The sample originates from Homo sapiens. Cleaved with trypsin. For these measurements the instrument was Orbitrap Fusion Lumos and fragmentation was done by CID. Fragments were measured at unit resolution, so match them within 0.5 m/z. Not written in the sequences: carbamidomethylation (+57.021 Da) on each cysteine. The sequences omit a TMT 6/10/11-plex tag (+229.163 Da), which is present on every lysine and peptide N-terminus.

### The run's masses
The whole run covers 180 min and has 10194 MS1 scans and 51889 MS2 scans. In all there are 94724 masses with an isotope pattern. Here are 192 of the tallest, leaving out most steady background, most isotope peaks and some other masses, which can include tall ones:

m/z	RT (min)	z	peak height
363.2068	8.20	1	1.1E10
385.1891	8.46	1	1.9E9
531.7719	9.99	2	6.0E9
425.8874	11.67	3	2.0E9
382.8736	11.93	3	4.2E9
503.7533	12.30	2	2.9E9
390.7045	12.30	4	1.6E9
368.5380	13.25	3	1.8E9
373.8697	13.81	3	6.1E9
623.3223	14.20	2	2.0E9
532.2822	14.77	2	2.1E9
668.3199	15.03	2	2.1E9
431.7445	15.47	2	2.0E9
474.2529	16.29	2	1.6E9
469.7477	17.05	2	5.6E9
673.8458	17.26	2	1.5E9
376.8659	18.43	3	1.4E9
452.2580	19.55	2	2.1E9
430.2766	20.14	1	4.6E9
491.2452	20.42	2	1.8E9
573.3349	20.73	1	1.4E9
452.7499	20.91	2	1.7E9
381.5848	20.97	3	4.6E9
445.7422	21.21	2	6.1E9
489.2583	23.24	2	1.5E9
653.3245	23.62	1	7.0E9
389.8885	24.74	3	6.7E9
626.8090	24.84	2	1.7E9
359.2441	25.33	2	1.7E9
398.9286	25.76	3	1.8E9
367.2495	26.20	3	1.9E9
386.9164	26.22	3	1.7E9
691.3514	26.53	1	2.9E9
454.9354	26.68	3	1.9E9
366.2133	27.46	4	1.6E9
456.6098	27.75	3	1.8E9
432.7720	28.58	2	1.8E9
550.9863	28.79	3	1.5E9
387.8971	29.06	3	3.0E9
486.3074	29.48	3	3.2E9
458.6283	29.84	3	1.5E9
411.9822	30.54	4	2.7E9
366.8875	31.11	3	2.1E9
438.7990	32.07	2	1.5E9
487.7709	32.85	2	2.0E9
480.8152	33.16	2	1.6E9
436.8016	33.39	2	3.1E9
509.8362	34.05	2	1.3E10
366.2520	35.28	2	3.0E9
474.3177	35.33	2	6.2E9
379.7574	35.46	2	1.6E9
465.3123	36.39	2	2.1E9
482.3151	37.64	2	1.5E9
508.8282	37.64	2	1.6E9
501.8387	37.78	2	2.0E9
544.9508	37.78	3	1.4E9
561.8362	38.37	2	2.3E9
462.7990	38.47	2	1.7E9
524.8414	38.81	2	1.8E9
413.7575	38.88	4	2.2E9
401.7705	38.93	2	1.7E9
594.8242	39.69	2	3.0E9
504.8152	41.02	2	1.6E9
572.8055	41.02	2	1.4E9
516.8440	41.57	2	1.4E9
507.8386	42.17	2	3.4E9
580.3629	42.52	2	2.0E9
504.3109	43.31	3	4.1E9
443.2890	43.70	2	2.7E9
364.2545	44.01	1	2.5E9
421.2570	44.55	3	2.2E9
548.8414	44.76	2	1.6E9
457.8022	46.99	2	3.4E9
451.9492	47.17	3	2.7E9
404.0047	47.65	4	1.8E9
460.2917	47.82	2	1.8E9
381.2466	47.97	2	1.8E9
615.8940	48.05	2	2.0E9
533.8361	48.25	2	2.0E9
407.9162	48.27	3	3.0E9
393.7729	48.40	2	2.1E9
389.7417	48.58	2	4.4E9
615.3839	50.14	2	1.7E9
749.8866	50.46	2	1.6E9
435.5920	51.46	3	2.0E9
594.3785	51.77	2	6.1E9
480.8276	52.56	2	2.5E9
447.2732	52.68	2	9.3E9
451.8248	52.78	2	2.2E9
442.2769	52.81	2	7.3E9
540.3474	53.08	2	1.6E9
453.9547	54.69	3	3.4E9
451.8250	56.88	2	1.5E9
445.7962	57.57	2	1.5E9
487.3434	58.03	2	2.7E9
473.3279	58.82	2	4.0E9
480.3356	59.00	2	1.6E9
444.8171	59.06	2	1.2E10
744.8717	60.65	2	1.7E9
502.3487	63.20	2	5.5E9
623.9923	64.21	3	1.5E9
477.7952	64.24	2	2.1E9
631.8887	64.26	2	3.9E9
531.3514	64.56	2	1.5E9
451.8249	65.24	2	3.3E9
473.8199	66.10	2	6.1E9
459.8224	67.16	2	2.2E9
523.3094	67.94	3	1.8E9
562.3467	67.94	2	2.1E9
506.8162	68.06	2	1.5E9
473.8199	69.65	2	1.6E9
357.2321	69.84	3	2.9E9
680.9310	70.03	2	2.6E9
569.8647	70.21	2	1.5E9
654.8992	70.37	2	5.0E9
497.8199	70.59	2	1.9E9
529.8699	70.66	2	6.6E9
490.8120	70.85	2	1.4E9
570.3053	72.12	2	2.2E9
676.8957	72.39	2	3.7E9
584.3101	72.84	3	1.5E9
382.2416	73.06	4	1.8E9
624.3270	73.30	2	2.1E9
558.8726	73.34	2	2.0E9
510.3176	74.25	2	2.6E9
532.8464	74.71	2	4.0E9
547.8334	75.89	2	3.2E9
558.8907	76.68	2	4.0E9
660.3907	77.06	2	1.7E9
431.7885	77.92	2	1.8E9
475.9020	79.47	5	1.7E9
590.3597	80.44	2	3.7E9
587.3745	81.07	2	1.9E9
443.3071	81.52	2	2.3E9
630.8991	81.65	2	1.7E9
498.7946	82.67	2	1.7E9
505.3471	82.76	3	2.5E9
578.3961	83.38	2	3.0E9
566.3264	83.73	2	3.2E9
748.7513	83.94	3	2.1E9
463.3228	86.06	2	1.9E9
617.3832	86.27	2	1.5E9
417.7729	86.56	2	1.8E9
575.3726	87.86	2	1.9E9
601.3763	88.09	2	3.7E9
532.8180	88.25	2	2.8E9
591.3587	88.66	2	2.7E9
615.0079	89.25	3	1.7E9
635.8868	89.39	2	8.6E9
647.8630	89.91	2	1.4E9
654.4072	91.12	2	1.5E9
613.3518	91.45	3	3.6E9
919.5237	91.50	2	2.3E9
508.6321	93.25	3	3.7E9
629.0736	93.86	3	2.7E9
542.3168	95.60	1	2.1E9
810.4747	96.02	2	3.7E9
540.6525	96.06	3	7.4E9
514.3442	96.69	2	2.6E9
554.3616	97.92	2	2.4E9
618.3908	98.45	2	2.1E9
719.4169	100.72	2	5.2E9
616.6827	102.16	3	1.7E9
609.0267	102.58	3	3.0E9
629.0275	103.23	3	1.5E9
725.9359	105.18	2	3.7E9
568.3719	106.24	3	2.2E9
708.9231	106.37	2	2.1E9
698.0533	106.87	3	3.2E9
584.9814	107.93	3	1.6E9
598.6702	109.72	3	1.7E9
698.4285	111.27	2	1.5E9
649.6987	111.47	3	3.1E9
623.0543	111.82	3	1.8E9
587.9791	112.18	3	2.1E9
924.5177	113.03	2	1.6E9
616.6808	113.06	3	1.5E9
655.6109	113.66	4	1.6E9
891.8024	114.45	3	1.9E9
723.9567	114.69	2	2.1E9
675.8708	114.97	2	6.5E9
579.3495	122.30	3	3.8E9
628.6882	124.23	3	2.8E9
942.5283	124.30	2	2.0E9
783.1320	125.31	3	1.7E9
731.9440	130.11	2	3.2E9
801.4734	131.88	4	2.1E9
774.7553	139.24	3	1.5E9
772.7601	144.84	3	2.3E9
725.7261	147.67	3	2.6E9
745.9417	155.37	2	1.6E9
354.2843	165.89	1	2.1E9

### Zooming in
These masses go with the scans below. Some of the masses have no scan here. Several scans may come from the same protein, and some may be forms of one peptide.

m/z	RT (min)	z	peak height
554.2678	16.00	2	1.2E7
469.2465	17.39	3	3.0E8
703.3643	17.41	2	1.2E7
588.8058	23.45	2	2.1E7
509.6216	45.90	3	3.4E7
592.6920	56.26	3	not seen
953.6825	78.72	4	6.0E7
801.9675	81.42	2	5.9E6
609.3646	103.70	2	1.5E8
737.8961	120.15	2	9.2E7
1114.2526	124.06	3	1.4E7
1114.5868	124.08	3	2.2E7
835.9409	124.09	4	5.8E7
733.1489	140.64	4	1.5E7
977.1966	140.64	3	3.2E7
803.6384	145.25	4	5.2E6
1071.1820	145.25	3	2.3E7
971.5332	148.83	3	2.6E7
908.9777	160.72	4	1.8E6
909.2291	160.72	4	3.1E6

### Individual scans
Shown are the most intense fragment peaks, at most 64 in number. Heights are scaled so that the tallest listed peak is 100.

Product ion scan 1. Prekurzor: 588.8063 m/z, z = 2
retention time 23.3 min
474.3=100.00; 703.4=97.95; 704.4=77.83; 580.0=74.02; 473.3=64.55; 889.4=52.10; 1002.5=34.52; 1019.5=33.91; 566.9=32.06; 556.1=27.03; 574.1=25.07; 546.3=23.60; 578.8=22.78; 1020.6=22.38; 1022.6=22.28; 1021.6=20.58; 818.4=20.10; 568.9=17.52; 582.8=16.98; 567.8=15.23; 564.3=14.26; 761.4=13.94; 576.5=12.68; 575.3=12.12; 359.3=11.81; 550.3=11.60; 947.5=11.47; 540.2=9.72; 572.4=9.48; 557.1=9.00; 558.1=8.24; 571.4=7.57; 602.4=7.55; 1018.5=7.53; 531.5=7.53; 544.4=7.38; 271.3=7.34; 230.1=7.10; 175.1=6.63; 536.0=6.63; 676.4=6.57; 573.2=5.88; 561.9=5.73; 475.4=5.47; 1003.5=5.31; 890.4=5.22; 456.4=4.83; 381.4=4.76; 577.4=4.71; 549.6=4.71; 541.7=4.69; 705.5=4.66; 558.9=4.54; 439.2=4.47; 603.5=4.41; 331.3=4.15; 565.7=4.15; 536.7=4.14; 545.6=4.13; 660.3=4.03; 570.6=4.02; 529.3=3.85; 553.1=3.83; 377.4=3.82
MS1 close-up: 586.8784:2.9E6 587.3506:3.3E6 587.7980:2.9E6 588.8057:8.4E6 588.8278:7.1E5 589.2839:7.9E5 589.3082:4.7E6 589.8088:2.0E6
Identified fragments:
175.1 → y1 +R
473.3 → y4 +GQI
602.4 → y5 +E
703.4 → y6 +T
818.4 → y7 +D
359.3 → b1 +E
474.3 → b2 +D
575.3 → b3 +T
761.4 → b5 +EG
889.4 → b6 +Q
1002.5 → b7 +I
271.3 → y2-NH3
331.3 → a1
676.4 → a4
580.0 → precursor-H2O++
475.4 → b2 isotope
890.4 → b6 isotope
1003.5 → b7 isotope
Potential peptides:
  EDTEGQIR (confidence 0.99)
Source protein: Protein AHNAK2 (AHNAK2, Q8IVF2)

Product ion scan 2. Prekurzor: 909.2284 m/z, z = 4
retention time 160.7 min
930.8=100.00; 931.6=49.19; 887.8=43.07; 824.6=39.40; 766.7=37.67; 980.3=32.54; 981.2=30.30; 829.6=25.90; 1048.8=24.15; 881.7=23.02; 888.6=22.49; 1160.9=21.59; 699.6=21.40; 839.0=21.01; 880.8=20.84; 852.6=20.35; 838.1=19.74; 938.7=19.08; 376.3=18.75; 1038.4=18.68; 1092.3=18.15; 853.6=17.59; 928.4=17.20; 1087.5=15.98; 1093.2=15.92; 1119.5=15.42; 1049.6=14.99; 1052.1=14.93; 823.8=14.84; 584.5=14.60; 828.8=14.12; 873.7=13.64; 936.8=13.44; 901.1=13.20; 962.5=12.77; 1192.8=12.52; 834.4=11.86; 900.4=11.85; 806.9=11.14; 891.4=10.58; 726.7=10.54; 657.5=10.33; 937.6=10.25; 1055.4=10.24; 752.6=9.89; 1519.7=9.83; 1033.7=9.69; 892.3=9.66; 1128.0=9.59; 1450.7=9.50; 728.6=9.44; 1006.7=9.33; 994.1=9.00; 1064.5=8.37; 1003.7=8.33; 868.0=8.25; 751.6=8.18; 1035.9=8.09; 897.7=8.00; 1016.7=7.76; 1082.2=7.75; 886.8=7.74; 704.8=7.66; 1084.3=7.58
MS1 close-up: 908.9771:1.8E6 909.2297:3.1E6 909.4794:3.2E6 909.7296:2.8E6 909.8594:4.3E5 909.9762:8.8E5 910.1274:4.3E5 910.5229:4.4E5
Identified fragments:
376.3 → y1 +K
891.4 → y5
766.7 → y11++
930.8 → y14++ +VND
980.3 → y15++ +V
1048.8 → y16++ +H
699.6 → y16+++
728.6 → y17+++ +S
1128.0 → y18++ +A
839.0 → y20+++ +ME
852.6 → b5
1119.5 → b8 +PGL
1450.7 → b11 +MEA
838.1 → b13++ +SH
887.8 → b14++ +V
994.1 → b16++ +VN
834.4 → b5-H2O
1519.7 → b12-H2O
Potential peptides:
  DLCFSPGLMEASHVVNDVNEAVQLVFRK via the M+1 peak (confidence 0.70)
  DLCFSPGLMEASHVVN[Deamidated]DVNEAVQLVFRK (confidence 0.15)
Source protein: Haloacid dehalogenase-like hydrolase domain-containing 5 (HDHD5, Q9BXW7)

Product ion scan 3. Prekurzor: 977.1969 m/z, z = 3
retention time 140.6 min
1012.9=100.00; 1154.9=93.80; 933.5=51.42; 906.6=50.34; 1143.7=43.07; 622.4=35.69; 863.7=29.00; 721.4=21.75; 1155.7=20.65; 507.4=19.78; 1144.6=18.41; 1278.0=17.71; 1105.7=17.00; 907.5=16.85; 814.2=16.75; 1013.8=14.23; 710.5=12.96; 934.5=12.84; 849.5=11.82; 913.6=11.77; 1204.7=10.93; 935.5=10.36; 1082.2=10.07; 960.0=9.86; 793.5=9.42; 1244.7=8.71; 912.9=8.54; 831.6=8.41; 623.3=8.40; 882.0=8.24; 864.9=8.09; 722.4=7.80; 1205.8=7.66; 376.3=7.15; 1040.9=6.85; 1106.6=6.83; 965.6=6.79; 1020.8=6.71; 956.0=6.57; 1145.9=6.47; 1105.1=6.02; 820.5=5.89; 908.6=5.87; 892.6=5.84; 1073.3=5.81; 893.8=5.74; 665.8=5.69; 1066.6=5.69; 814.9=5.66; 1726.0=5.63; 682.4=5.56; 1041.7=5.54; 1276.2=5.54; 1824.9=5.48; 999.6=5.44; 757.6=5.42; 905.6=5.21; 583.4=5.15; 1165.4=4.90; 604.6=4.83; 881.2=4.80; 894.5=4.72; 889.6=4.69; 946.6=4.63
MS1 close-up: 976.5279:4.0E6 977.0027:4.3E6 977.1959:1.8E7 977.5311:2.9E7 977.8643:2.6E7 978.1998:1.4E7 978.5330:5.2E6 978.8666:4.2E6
Identified fragments:
376.3 → y1 +K
507.4 → y2 +M
622.4 → y3 +D
721.4 → y4 +V
849.5 → y5 +Q
906.6 → y6 +G
1105.7 → y8 +QA
1204.7 → y9 +V
820.5 → b5
933.5 → b6 +I
1143.7 → b8 +PL
814.2 → b13++
1726.0 → b14 +V
863.7 → b14++
1824.9 → b15 +V
912.9 → b15++
1012.9 → b17++ +QA
1105.1 → b19++ +GQ
1154.9 → b20++ +V
1278.0 → b22++ +DM
889.6 → y6-NH3
905.6 → a6
623.3 → y3 isotope
722.4 → y4 isotope
907.5 → y6 isotope
934.5 → b6 isotope
1106.6 → y8 isotope
1144.6 → b8 isotope
1205.8 → y9 isotope
Potential peptides:
  TTDLCIPLPSADLVVQAGQVDMK (confidence 0.99)
Source protein: Protein AHNAK2 (AHNAK2, Q8IVF2)

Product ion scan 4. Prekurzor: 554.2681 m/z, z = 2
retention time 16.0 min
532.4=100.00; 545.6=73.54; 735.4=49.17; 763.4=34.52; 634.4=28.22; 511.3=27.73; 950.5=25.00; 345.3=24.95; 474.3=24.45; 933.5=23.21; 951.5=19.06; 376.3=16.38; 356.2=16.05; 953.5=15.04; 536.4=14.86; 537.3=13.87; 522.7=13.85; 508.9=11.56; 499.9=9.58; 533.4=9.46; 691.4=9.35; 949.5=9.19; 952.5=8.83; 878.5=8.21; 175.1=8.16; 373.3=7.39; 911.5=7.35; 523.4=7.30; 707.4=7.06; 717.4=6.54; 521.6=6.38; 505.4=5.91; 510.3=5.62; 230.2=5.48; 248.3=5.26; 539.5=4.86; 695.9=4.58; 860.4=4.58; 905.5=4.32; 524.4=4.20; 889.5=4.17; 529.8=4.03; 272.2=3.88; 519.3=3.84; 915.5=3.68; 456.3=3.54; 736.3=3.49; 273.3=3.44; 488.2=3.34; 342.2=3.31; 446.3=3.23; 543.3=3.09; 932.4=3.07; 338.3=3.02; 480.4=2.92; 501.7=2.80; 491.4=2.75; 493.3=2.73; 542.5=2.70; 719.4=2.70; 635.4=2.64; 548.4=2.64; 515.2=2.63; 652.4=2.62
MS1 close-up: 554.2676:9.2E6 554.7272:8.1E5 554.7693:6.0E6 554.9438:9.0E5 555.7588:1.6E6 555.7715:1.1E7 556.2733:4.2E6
Identified fragments:
175.1 → y1 +R
373.3 → y3 +PT
763.4 → y6 +ECT
345.3 → b1 +D
735.4 → b4 +ECT
933.5 → b6 +PT
356.2 → y3-NH3
717.4 → b4-H2O
915.5 → b6-H2O
446.3 → a2
707.4 → a4
905.5 → a6
474.3 → b2 or y4
634.4 → b3 or y5
545.6 → precursor-H2O++
736.3 → b4 isotope
Potential peptides:
  DECTPTR (confidence 0.85)
Source protein: U2 snRNP-associated SURP motif-containing protein (U2SURP, O15042)

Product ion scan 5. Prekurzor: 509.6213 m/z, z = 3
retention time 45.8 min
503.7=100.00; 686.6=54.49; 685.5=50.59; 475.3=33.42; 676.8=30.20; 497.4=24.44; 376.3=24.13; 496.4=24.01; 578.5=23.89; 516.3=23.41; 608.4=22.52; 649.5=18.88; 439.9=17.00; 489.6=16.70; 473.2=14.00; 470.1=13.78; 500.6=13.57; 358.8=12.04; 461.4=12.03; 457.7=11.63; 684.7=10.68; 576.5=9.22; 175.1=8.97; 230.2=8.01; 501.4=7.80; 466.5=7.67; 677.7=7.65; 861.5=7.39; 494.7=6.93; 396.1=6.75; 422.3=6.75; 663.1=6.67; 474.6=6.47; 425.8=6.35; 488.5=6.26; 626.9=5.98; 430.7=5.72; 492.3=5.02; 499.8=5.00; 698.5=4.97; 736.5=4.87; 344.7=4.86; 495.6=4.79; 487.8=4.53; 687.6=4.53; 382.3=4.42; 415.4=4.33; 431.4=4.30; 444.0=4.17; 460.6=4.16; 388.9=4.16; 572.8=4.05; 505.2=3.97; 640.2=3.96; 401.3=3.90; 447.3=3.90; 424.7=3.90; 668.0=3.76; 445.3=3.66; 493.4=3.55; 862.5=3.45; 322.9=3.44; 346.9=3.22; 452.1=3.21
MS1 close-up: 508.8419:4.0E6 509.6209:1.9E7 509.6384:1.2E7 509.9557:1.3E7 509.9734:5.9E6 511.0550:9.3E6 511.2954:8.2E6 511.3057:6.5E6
Identified fragments:
376.3 → y1 +K
578.5 → y3 +AM
649.5 → y4 +A
736.5 → y5 +S
473.2 → b2 +RS
439.9 → b6++
475.3 → b7++ +A
576.5 → b9++ +AM
445.3 → a2
503.7 → precursor-H2O+++
Potential peptides:
  RSGNFSAAMK (confidence 0.99)
Source protein: Protein SON (SON, P18583)

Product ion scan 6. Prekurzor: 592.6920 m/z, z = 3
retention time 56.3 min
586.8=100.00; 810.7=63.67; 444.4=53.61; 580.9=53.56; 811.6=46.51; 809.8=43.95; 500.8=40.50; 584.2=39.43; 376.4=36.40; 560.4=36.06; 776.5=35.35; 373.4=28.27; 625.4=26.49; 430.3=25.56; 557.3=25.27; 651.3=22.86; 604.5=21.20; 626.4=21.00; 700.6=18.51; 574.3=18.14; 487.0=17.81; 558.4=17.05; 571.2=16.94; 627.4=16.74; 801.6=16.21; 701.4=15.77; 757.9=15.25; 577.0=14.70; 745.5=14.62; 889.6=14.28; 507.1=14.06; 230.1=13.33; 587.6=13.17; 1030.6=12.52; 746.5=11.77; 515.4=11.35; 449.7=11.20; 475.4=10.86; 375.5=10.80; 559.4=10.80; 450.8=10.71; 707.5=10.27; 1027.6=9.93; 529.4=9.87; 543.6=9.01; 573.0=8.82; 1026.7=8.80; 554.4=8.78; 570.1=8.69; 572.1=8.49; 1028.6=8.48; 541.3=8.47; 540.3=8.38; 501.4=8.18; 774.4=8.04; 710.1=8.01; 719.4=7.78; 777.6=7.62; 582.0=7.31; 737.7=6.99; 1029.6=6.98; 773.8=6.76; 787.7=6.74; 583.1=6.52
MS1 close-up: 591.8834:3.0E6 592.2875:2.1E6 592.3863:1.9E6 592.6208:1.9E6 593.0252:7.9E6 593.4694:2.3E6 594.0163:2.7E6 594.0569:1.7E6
Identified fragments:
376.4 → y1 +K
475.4 → y2 +V
604.5 → y3 +E
719.4 → y4 +D
776.5 → y5 +G
889.6 → y6 +I
1026.7 → y7 +H
444.4 → b3++ +KYH
500.8 → b4++ +I
529.4 → b5++ +G
651.3 → b7++ +DE
777.6 → y5 isotope
Potential peptides:
  KYHIGDEVK (confidence 0.99)
Source protein: Protein RRP5 homolog (PDCD11, Q14690)

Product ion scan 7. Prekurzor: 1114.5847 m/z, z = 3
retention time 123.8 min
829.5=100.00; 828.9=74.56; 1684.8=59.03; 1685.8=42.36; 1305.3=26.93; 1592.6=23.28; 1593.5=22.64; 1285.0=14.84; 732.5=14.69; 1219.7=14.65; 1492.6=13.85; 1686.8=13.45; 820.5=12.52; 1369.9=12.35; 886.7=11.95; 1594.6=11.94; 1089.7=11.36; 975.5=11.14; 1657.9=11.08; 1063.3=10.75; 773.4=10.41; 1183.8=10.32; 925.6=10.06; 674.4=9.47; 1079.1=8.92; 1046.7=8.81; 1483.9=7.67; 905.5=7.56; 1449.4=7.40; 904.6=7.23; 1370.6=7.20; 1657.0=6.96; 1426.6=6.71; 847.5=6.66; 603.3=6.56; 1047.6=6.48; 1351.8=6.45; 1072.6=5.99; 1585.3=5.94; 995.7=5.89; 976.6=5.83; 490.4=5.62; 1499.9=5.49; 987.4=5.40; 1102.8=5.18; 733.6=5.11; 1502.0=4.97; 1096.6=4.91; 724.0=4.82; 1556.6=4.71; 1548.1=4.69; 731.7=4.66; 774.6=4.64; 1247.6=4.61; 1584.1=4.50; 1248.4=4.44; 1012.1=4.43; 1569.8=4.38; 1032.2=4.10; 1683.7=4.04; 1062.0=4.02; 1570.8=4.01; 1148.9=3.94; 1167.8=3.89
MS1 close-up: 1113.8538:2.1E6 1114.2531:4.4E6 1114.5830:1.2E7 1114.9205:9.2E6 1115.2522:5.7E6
Identified fragments:
490.4 → y2 +NK
732.5 → y4 +EI
847.5 → y5 +D
1089.7 → y7 +NQ
724.0 → y8++ +K
1657.0 → y10 +PL
828.9 → y10++
886.7 → y11++ +D
995.7 → y13++ +AF
1285.0 → y19++
1492.6 → y23++
674.4 → b4
773.4 → b5 +V
904.6 → b6 +M
1046.7 → b8 +AA
1351.8 → b11 +SMS
1569.8 → b13 +AF
1684.8 → b14 +D
1305.3 → b20++
1369.9 → b21++ +E
1072.6 → y7-NH3
975.5 → y6 or b7
1183.8 → y17++ or b18++
733.6 → y4 isotope
774.6 → b5 isotope
1047.6 → b8 isotope
1570.8 → b13 isotope
1685.8 → b14 isotope
Potential peptides:
  QSTQVMAASMSAFDPLKNQDEINK via the M+1 peak (confidence 0.70)
Source protein: Protein TFG (TFG, Q92734), if the peptide is right

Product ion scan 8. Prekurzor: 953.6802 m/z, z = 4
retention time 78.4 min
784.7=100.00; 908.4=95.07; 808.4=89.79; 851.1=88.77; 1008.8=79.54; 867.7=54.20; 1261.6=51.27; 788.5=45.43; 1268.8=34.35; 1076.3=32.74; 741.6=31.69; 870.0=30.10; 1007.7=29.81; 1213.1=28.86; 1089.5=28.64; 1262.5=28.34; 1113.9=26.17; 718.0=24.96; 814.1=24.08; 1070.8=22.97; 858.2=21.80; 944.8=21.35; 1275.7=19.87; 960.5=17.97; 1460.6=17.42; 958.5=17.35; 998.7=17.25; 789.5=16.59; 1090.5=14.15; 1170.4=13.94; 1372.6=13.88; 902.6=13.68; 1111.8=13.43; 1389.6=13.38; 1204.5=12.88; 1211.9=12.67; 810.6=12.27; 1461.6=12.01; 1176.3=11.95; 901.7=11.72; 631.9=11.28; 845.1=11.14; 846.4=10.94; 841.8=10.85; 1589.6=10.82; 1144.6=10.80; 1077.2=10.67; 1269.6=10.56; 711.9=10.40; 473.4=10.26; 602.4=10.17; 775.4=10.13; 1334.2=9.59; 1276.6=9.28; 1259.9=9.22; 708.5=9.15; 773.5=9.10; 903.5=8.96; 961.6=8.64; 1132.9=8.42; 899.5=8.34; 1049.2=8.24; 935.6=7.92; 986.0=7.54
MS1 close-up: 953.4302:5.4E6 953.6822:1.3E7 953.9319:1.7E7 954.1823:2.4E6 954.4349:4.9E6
Identified fragments:
473.4 → y4
602.4 → y5 +E
788.5 → y7 +GE
903.5 → y8 +D
960.5 → y9 +G
1089.5 → y10 +E
1204.5 → y11 +D
1261.6 → y12 +G
1389.6 → y13 +Q
1460.6 → y14 +A
1589.6 → y15 +E
899.5 → y17++ +HA
1049.2 → y20++ +PTT
814.1 → y23+++ +GRE
1268.8 → y24++ +P
846.4 → y24+++
1334.2 → y25++ +M
773.5 → b5
901.7 → b7 +GA
958.5 → b8 +G
1144.6 → b9 +W
858.2 → b14++
1007.7 → b17++ +PTT
1076.3 → b18++ +H
718.0 → b18+++
1111.8 → b19++ +A
741.6 → b19+++
1176.3 → b20++ +E
784.7 → b20+++
1211.9 → b21++ +A
808.4 → b21+++
851.1 → b22+++ +Q
870.0 → b23+++ +G
908.4 → b24+++ +D
1008.8 → b27+++ +EGD
1070.8 → b29+++ +GE
998.7 → b17-H2O++
1113.9 → y21++ or b30+++
1132.9 → y32+++ or b31+++
1275.7 → b10 or b22++
1372.6 → y13-NH3 or b11
789.5 → y7 isotope
961.6 → y9 isotope
1090.5 → y10 isotope
1262.5 → y12 isotope
1461.6 → y14 isotope
Potential peptides:
  GEEVEGAGWMPGREPTTHAEAQGDEGDGEEGLQR via the M+1 peak (confidence 0.85)
Source protein: Protein AHNAK2 (AHNAK2, Q8IVF2)

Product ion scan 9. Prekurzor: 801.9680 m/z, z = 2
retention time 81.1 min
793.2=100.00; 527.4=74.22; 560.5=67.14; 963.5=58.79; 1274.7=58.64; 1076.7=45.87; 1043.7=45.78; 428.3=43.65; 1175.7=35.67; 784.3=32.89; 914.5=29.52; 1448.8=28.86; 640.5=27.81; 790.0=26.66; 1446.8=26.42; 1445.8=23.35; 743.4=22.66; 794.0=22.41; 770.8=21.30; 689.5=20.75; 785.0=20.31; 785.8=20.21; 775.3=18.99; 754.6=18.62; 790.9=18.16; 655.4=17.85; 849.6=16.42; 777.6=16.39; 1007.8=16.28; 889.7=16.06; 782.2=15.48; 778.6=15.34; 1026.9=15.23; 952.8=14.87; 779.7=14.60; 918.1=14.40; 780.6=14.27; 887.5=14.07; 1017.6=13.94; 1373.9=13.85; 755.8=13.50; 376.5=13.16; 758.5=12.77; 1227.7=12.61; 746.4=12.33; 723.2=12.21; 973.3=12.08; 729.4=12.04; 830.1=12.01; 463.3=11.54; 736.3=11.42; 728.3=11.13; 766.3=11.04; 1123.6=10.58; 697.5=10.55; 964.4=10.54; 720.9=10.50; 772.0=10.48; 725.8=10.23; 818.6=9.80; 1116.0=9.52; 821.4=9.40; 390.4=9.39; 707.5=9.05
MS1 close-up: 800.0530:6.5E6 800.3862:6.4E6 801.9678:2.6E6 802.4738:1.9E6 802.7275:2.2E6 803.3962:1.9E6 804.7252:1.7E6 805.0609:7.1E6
Identified fragments:
463.3 → y2 +SK
560.5 → y3 +P
689.5 → y4 +E
849.6 → y5 +C
963.5 → y6 +N
1076.7 → y7 +L
1175.7 → y8 +V
1274.7 → y9 +V
428.3 → b2 +VV
527.4 → b3 +V
640.5 → b4 +L
754.6 → b5 +N
914.5 → b6 +C
1043.7 → b7 +E
1227.7 → b9 +PS
1123.6 → b8-NH3
793.2 → precursor-H2O++
964.4 → y6 isotope
Potential peptides:
  VVVLNCEPSK (confidence 0.99)
Source protein: Protein RRP5 homolog (PDCD11, Q14690)

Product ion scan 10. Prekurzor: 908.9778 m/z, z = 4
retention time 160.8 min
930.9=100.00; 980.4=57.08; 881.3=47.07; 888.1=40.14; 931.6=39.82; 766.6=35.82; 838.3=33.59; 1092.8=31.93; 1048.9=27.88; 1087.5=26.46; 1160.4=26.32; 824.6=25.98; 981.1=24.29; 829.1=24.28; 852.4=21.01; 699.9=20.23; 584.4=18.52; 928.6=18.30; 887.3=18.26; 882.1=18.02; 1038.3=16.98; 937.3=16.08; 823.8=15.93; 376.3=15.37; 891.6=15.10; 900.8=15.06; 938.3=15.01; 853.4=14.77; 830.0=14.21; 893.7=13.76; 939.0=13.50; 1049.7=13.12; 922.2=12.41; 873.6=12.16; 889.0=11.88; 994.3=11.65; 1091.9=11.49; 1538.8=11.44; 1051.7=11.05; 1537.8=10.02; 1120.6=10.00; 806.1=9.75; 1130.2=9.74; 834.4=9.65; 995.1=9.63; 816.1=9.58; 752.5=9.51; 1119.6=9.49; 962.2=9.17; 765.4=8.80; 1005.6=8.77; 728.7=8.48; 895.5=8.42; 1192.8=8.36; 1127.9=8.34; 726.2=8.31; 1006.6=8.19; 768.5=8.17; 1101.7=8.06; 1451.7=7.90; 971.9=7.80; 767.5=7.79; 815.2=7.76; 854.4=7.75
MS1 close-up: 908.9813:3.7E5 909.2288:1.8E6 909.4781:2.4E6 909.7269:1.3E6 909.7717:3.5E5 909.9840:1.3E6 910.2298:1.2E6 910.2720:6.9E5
Identified fragments:
376.3 → y1 +K
891.6 → y5
766.6 → y11++
881.3 → y13++ +ND
930.9 → y14++ +V
980.4 → y15++ +V
1048.9 → y16++ +H
728.7 → y17+++ +S
1127.9 → y18++ +A
765.4 → b4
852.4 → b5 +S
1119.6 → b8 +PGL
1537.8 → b12
838.3 → b13++ +H
887.3 → b14++ +V
937.3 → b15++ +V
994.3 → b16++ +N
1051.7 → b17++ +D
873.6 → y5-H2O
815.2 → y12-H2O++
971.9 → y15-NH3++
834.4 → b5-H2O
853.4 → b5 isotope
1538.8 → b12 isotope
Potential peptides:
  DLCFSPGLMEASHVVNDVNEAVQLVFRK (confidence 0.99)
Source protein: Haloacid dehalogenase-like hydrolase domain-containing 5 (HDHD5, Q9BXW7)

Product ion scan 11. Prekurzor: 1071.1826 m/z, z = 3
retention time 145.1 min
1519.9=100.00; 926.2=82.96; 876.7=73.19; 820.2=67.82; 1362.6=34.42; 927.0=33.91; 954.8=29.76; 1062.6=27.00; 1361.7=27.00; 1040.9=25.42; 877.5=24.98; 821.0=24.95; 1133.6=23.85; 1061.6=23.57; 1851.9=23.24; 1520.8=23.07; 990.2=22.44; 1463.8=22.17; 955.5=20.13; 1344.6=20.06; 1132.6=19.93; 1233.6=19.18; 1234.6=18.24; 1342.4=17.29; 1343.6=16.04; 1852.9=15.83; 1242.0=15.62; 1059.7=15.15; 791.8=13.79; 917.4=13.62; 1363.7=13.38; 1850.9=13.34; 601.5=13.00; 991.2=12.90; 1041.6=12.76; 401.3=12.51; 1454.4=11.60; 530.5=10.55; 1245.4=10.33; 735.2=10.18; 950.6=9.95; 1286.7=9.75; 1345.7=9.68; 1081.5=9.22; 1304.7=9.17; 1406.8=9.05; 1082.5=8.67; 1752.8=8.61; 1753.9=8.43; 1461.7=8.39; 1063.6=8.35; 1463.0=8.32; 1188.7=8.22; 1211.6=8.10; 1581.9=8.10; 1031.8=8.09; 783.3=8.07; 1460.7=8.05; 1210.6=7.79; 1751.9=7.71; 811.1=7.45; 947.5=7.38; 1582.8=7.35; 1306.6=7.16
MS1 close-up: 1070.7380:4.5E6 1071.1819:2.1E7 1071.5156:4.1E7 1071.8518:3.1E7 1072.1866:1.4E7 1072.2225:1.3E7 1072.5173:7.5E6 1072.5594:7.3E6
Identified fragments:
401.3 → y3 +LIR
530.5 → y4 +E
601.5 → y5 +A
1061.6 → y9
1132.6 → y10 +A
1233.6 → y11 +T
1304.7 → y12 +A
1361.7 → y13 +G
1460.7 → y14 +V
950.6 → b7
1081.5 → b8 +M
1210.6 → b9 +E
1581.9 → b12 +EEL
820.2 → b13++ +G
1751.9 → b14 +L
876.7 → b14++
1850.9 → b15 +V
926.2 → b15++
954.8 → b16++ +G
990.2 → b17++ +A
1040.9 → b18++ +T
1133.6 → b20++ +AD
1242.0 → b22++ +DT
1306.6 → b23++ +E
1463.0 → b26++ +AEL
1286.7 → y12-H2O
1344.6 → y13-NH3
1031.8 → b18-H2O++
1234.6 → y11 isotope
1345.7 → y13-NH3 isotope
1461.7 → y14 isotope
1582.8 → b12 isotope
1752.8 → b14 isotope
Potential peptides:
  NTSSETTMEEELGLVGATADDTEAELIR (confidence 0.90)
Source protein: Condensin complex subunit 1 (NCAPD2, Q15021)

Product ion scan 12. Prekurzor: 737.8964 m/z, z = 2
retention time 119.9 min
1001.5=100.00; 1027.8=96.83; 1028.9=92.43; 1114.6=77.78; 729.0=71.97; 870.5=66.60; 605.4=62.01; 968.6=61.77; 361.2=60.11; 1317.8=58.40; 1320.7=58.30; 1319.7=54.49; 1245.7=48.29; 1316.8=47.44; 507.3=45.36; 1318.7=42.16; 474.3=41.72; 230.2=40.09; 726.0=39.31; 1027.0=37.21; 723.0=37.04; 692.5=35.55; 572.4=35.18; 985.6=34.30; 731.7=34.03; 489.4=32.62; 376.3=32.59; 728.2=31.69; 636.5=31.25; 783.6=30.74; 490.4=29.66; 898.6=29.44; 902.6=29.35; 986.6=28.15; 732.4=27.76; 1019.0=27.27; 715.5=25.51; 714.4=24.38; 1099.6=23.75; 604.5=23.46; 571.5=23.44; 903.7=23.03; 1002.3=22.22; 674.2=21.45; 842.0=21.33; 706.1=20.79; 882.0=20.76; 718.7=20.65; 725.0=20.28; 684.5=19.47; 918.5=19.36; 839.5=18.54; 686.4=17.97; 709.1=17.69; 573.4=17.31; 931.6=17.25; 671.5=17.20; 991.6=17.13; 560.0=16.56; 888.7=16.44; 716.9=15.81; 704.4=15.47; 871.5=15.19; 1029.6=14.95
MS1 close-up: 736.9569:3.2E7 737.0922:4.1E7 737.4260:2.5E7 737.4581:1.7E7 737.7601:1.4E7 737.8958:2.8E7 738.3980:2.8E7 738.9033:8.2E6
Identified fragments:
376.3 → y1 +K
507.3 → y2 +M
636.5 → y3 +E
783.6 → y4 +F
870.5 → y5 +S
1001.5 → y6 +M
1114.6 → y7 +I
361.2 → b1 +M
474.3 → b2 +I
605.4 → b3 +M
692.5 → b4 +S
839.5 → b5 +F
968.6 → b6 +E
1099.6 → b7 +M
489.4 → y2-H2O
729.0 → precursor-H2O++
871.5 → y5 isotope
Potential peptides:
  MIMSFEMK (confidence 0.99)
Source protein: U2 snRNP-associated SURP motif-containing protein (U2SURP, O15042)

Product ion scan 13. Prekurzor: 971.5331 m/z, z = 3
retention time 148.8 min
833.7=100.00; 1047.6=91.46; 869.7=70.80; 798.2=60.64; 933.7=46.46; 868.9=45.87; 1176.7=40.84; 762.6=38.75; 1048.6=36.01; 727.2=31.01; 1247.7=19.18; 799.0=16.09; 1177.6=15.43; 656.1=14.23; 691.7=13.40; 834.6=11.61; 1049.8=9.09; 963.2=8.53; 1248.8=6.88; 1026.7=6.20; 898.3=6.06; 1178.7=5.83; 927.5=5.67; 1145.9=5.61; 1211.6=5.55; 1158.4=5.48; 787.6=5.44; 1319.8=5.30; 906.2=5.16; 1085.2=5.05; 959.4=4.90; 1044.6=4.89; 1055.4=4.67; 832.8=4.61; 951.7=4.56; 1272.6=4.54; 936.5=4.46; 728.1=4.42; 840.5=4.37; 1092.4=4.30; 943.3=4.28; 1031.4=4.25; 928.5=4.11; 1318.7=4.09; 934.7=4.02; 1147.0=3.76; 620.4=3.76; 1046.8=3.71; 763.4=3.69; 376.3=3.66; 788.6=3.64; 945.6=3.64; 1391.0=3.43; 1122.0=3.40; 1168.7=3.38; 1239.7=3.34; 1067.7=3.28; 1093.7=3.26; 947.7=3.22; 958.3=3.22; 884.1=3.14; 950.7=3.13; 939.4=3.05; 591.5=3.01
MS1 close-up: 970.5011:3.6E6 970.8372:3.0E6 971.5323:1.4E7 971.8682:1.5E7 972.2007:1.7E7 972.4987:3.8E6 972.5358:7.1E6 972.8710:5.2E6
Identified fragments:
376.3 → y1 +K
591.5 → y4 +SGA
787.6 → y6 +PV
950.7 → y7 +Y
1047.6 → y8 +P
1176.7 → y9 +E
1247.7 → y10 +A
1318.7 → y11 +A
927.5 → b9
1026.7 → b10 +V
1168.7 → b12 +AA
1239.7 → b13 +A
656.1 → b14++ +A
691.7 → b15++ +A
727.2 → b16++ +A
762.6 → b17++ +A
798.2 → b18++ +A
833.7 → b19++ +A
868.9 → b20++ +A
933.7 → b21++ +E
928.5 → b9 isotope
1048.6 → y8 isotope
1177.6 → y9 isotope
1248.8 → y10 isotope
Potential peptides:
  EAAAAAAAAVAAAAAAAAAAEPYPVSGAK (confidence 0.90)
Source protein: RNA demethylase ALKBH5 (ALKBH5, Q6P6C2)

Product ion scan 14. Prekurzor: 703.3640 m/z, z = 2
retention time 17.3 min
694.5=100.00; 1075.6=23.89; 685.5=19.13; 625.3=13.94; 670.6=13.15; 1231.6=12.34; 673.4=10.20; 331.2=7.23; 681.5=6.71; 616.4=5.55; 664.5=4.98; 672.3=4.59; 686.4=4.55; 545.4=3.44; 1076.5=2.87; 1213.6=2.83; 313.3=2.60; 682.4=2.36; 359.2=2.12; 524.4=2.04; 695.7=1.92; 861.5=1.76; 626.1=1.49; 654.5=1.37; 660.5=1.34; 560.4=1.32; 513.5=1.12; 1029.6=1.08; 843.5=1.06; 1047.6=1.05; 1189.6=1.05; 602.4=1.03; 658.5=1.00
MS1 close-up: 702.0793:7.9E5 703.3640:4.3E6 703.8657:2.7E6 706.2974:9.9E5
Identified fragments:
524.4 → y10++
359.2 → b1 +E
545.4 → b3 +GE
616.4 → b4 +A
1075.6 → b9
1231.6 → b10 +R
313.3 → y2-H2O
672.3 → y6-NH3
1029.6 → y10-H2O
1213.6 → b10-H2O
694.5 → precursor-H2O++
1076.5 → b9 isotope
Potential peptides:
  EGEATATADRR (confidence 0.99)
Source protein: Protein AHNAK2 (AHNAK2, Q8IVF2)

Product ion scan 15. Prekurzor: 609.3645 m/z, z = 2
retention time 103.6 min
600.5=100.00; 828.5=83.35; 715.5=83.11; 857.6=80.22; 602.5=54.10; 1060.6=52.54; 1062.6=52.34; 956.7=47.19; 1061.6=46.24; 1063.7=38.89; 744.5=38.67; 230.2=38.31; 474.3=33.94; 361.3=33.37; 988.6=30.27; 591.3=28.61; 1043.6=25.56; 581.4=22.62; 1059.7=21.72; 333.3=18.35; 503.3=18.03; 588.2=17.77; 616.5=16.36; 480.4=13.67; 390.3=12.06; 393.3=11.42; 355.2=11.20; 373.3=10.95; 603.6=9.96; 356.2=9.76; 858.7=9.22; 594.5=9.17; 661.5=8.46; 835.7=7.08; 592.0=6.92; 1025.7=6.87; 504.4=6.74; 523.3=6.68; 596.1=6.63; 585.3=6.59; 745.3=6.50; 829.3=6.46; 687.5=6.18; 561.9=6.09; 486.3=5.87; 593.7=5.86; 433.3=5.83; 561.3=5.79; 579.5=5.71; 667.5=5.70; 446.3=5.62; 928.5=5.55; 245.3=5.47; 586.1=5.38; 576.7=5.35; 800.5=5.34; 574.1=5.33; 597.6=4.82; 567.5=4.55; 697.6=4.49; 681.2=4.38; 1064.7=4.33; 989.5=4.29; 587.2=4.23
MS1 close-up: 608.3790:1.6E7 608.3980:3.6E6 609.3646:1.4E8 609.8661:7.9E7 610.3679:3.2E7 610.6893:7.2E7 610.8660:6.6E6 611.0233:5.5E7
Identified fragments:
390.3 → y3 +QSR
503.3 → y4 +I
616.5 → y5 +L
744.5 → y6 +Q
857.6 → y7 +L
361.3 → b1 +M
474.3 → b2 +L
602.5 → b3 +Q
715.5 → b4 +L
828.5 → b5 +I
956.7 → b6 +Q
1043.6 → b7 +S
245.3 → y2-NH3
486.3 → y4-NH3
585.3 → b3-NH3
697.6 → b4-H2O
1025.7 → b7-H2O
333.3 → a1
687.5 → a4
600.5 → precursor-H2O++
504.4 → y4 isotope
603.6 → b3 isotope
858.7 → y7 isotope
Potential peptides:
  MLQLIQSR (confidence 0.99)
Source protein: Endoplasmic reticulum-Golgi intermediate compartment protein 2 (ERGIC2, Q96RQ1)

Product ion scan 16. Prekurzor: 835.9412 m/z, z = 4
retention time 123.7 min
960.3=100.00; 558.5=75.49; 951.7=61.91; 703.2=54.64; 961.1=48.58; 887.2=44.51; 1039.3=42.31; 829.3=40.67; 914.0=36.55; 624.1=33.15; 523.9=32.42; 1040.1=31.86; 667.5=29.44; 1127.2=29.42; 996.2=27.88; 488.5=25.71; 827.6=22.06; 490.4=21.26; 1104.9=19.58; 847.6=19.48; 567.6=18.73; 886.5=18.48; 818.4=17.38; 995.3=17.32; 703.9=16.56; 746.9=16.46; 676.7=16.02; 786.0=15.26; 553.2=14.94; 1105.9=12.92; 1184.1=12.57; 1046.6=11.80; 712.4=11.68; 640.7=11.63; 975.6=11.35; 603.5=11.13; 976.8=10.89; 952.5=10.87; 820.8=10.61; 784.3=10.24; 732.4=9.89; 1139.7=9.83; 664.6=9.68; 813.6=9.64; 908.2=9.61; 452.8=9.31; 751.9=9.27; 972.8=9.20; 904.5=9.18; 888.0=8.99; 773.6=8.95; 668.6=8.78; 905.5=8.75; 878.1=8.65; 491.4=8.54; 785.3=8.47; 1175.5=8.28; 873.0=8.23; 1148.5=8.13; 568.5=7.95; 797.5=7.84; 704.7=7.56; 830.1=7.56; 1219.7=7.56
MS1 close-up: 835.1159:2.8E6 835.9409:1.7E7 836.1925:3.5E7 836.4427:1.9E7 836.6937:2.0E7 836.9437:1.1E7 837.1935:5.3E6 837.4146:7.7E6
Identified fragments:
490.4 → y2 +NK
603.5 → y3 +I
732.4 → y4 +E
847.6 → y5 +D
829.3 → y10++
960.3 → y12++ +FD
1039.3 → y14++ +SA
1104.9 → y15++ +M
1148.5 → y16++ +S
773.6 → b5
904.5 → b6 +M
1046.6 → b8 +AA
703.2 → b12-H2O++
488.5 → y6++ or b7++
886.5 → b6-H2O or y11++
975.6 → y6 or b7
491.4 → y2 isotope
Potential peptides:
  QSTQVMAASMSAFDPLKNQDEINK (confidence 0.99)
Source protein: Protein TFG (TFG, Q92734)

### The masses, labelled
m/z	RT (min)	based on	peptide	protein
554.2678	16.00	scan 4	DECTPTR	U2SURP
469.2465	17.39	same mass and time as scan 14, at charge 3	EGEATATADRR	AHNAK2
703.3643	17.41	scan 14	EGEATATADRR	AHNAK2
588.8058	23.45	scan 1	EDTEGQIR	AHNAK2
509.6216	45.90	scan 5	RSGNFSAAMK	SON
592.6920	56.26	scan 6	KYHIGDEVK	PDCD11
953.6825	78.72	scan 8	GEEVEGAGWMPGREPTTHAEAQGDEGDGEEGLQR via the M+1 peak	AHNAK2
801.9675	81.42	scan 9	VVVLNCEPSK	PDCD11
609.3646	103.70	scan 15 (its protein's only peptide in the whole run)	MLQLIQSR	ERGIC2 (rests on one peptide)
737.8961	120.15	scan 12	MIMSFEMK	U2SURP
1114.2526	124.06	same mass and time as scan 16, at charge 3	QSTQVMAASMSAFDPLKNQDEINK	TFG
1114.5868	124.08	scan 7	QSTQVMAASMSAFDPLKNQDEINK via the M+1 peak (uncertain)	TFG, if the peptide is right
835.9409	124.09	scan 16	QSTQVMAASMSAFDPLKNQDEINK	TFG
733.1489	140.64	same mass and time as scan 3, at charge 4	TTDLCIPLPSADLVVQAGQVDMK	AHNAK2
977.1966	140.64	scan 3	TTDLCIPLPSADLVVQAGQVDMK	AHNAK2
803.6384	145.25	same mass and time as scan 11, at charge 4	NTSSETTMEEELGLVGATADDTEAELIR	NCAPD2
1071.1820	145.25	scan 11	NTSSETTMEEELGLVGATADDTEAELIR	NCAPD2
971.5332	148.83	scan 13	EAAAAAAAAVAAAAAAAAAAEPYPVSGAK	ALKBH5
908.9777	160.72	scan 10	DLCFSPGLMEASHVVNDVNEAVQLVFRK	HDHD5
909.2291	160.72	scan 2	DLCFSPGLMEASHVVNDVNEAVQLVFRK via the M+1 peak (modification uncertain)	HDHD5

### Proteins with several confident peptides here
- Scans 1, 3, 8 and 14: 4 peptides of Protein AHNAK2 (AHNAK2, Q8IVF2). These scans cover residues 529-562, 574-581, 614-624 and 1868-1890 of its 5795 residues.
- Scans 4 and 12: 2 peptides of U2 snRNP-associated SURP motif-containing protein (U2SURP, O15042). These scans cover residues 342-349 and 916-922 of its 1029 residues.
- Scans 6 and 9: 2 peptides of Protein RRP5 homolog (PDCD11, Q14690). These scans cover residues 496-504 and 594-603 of its 1871 residues.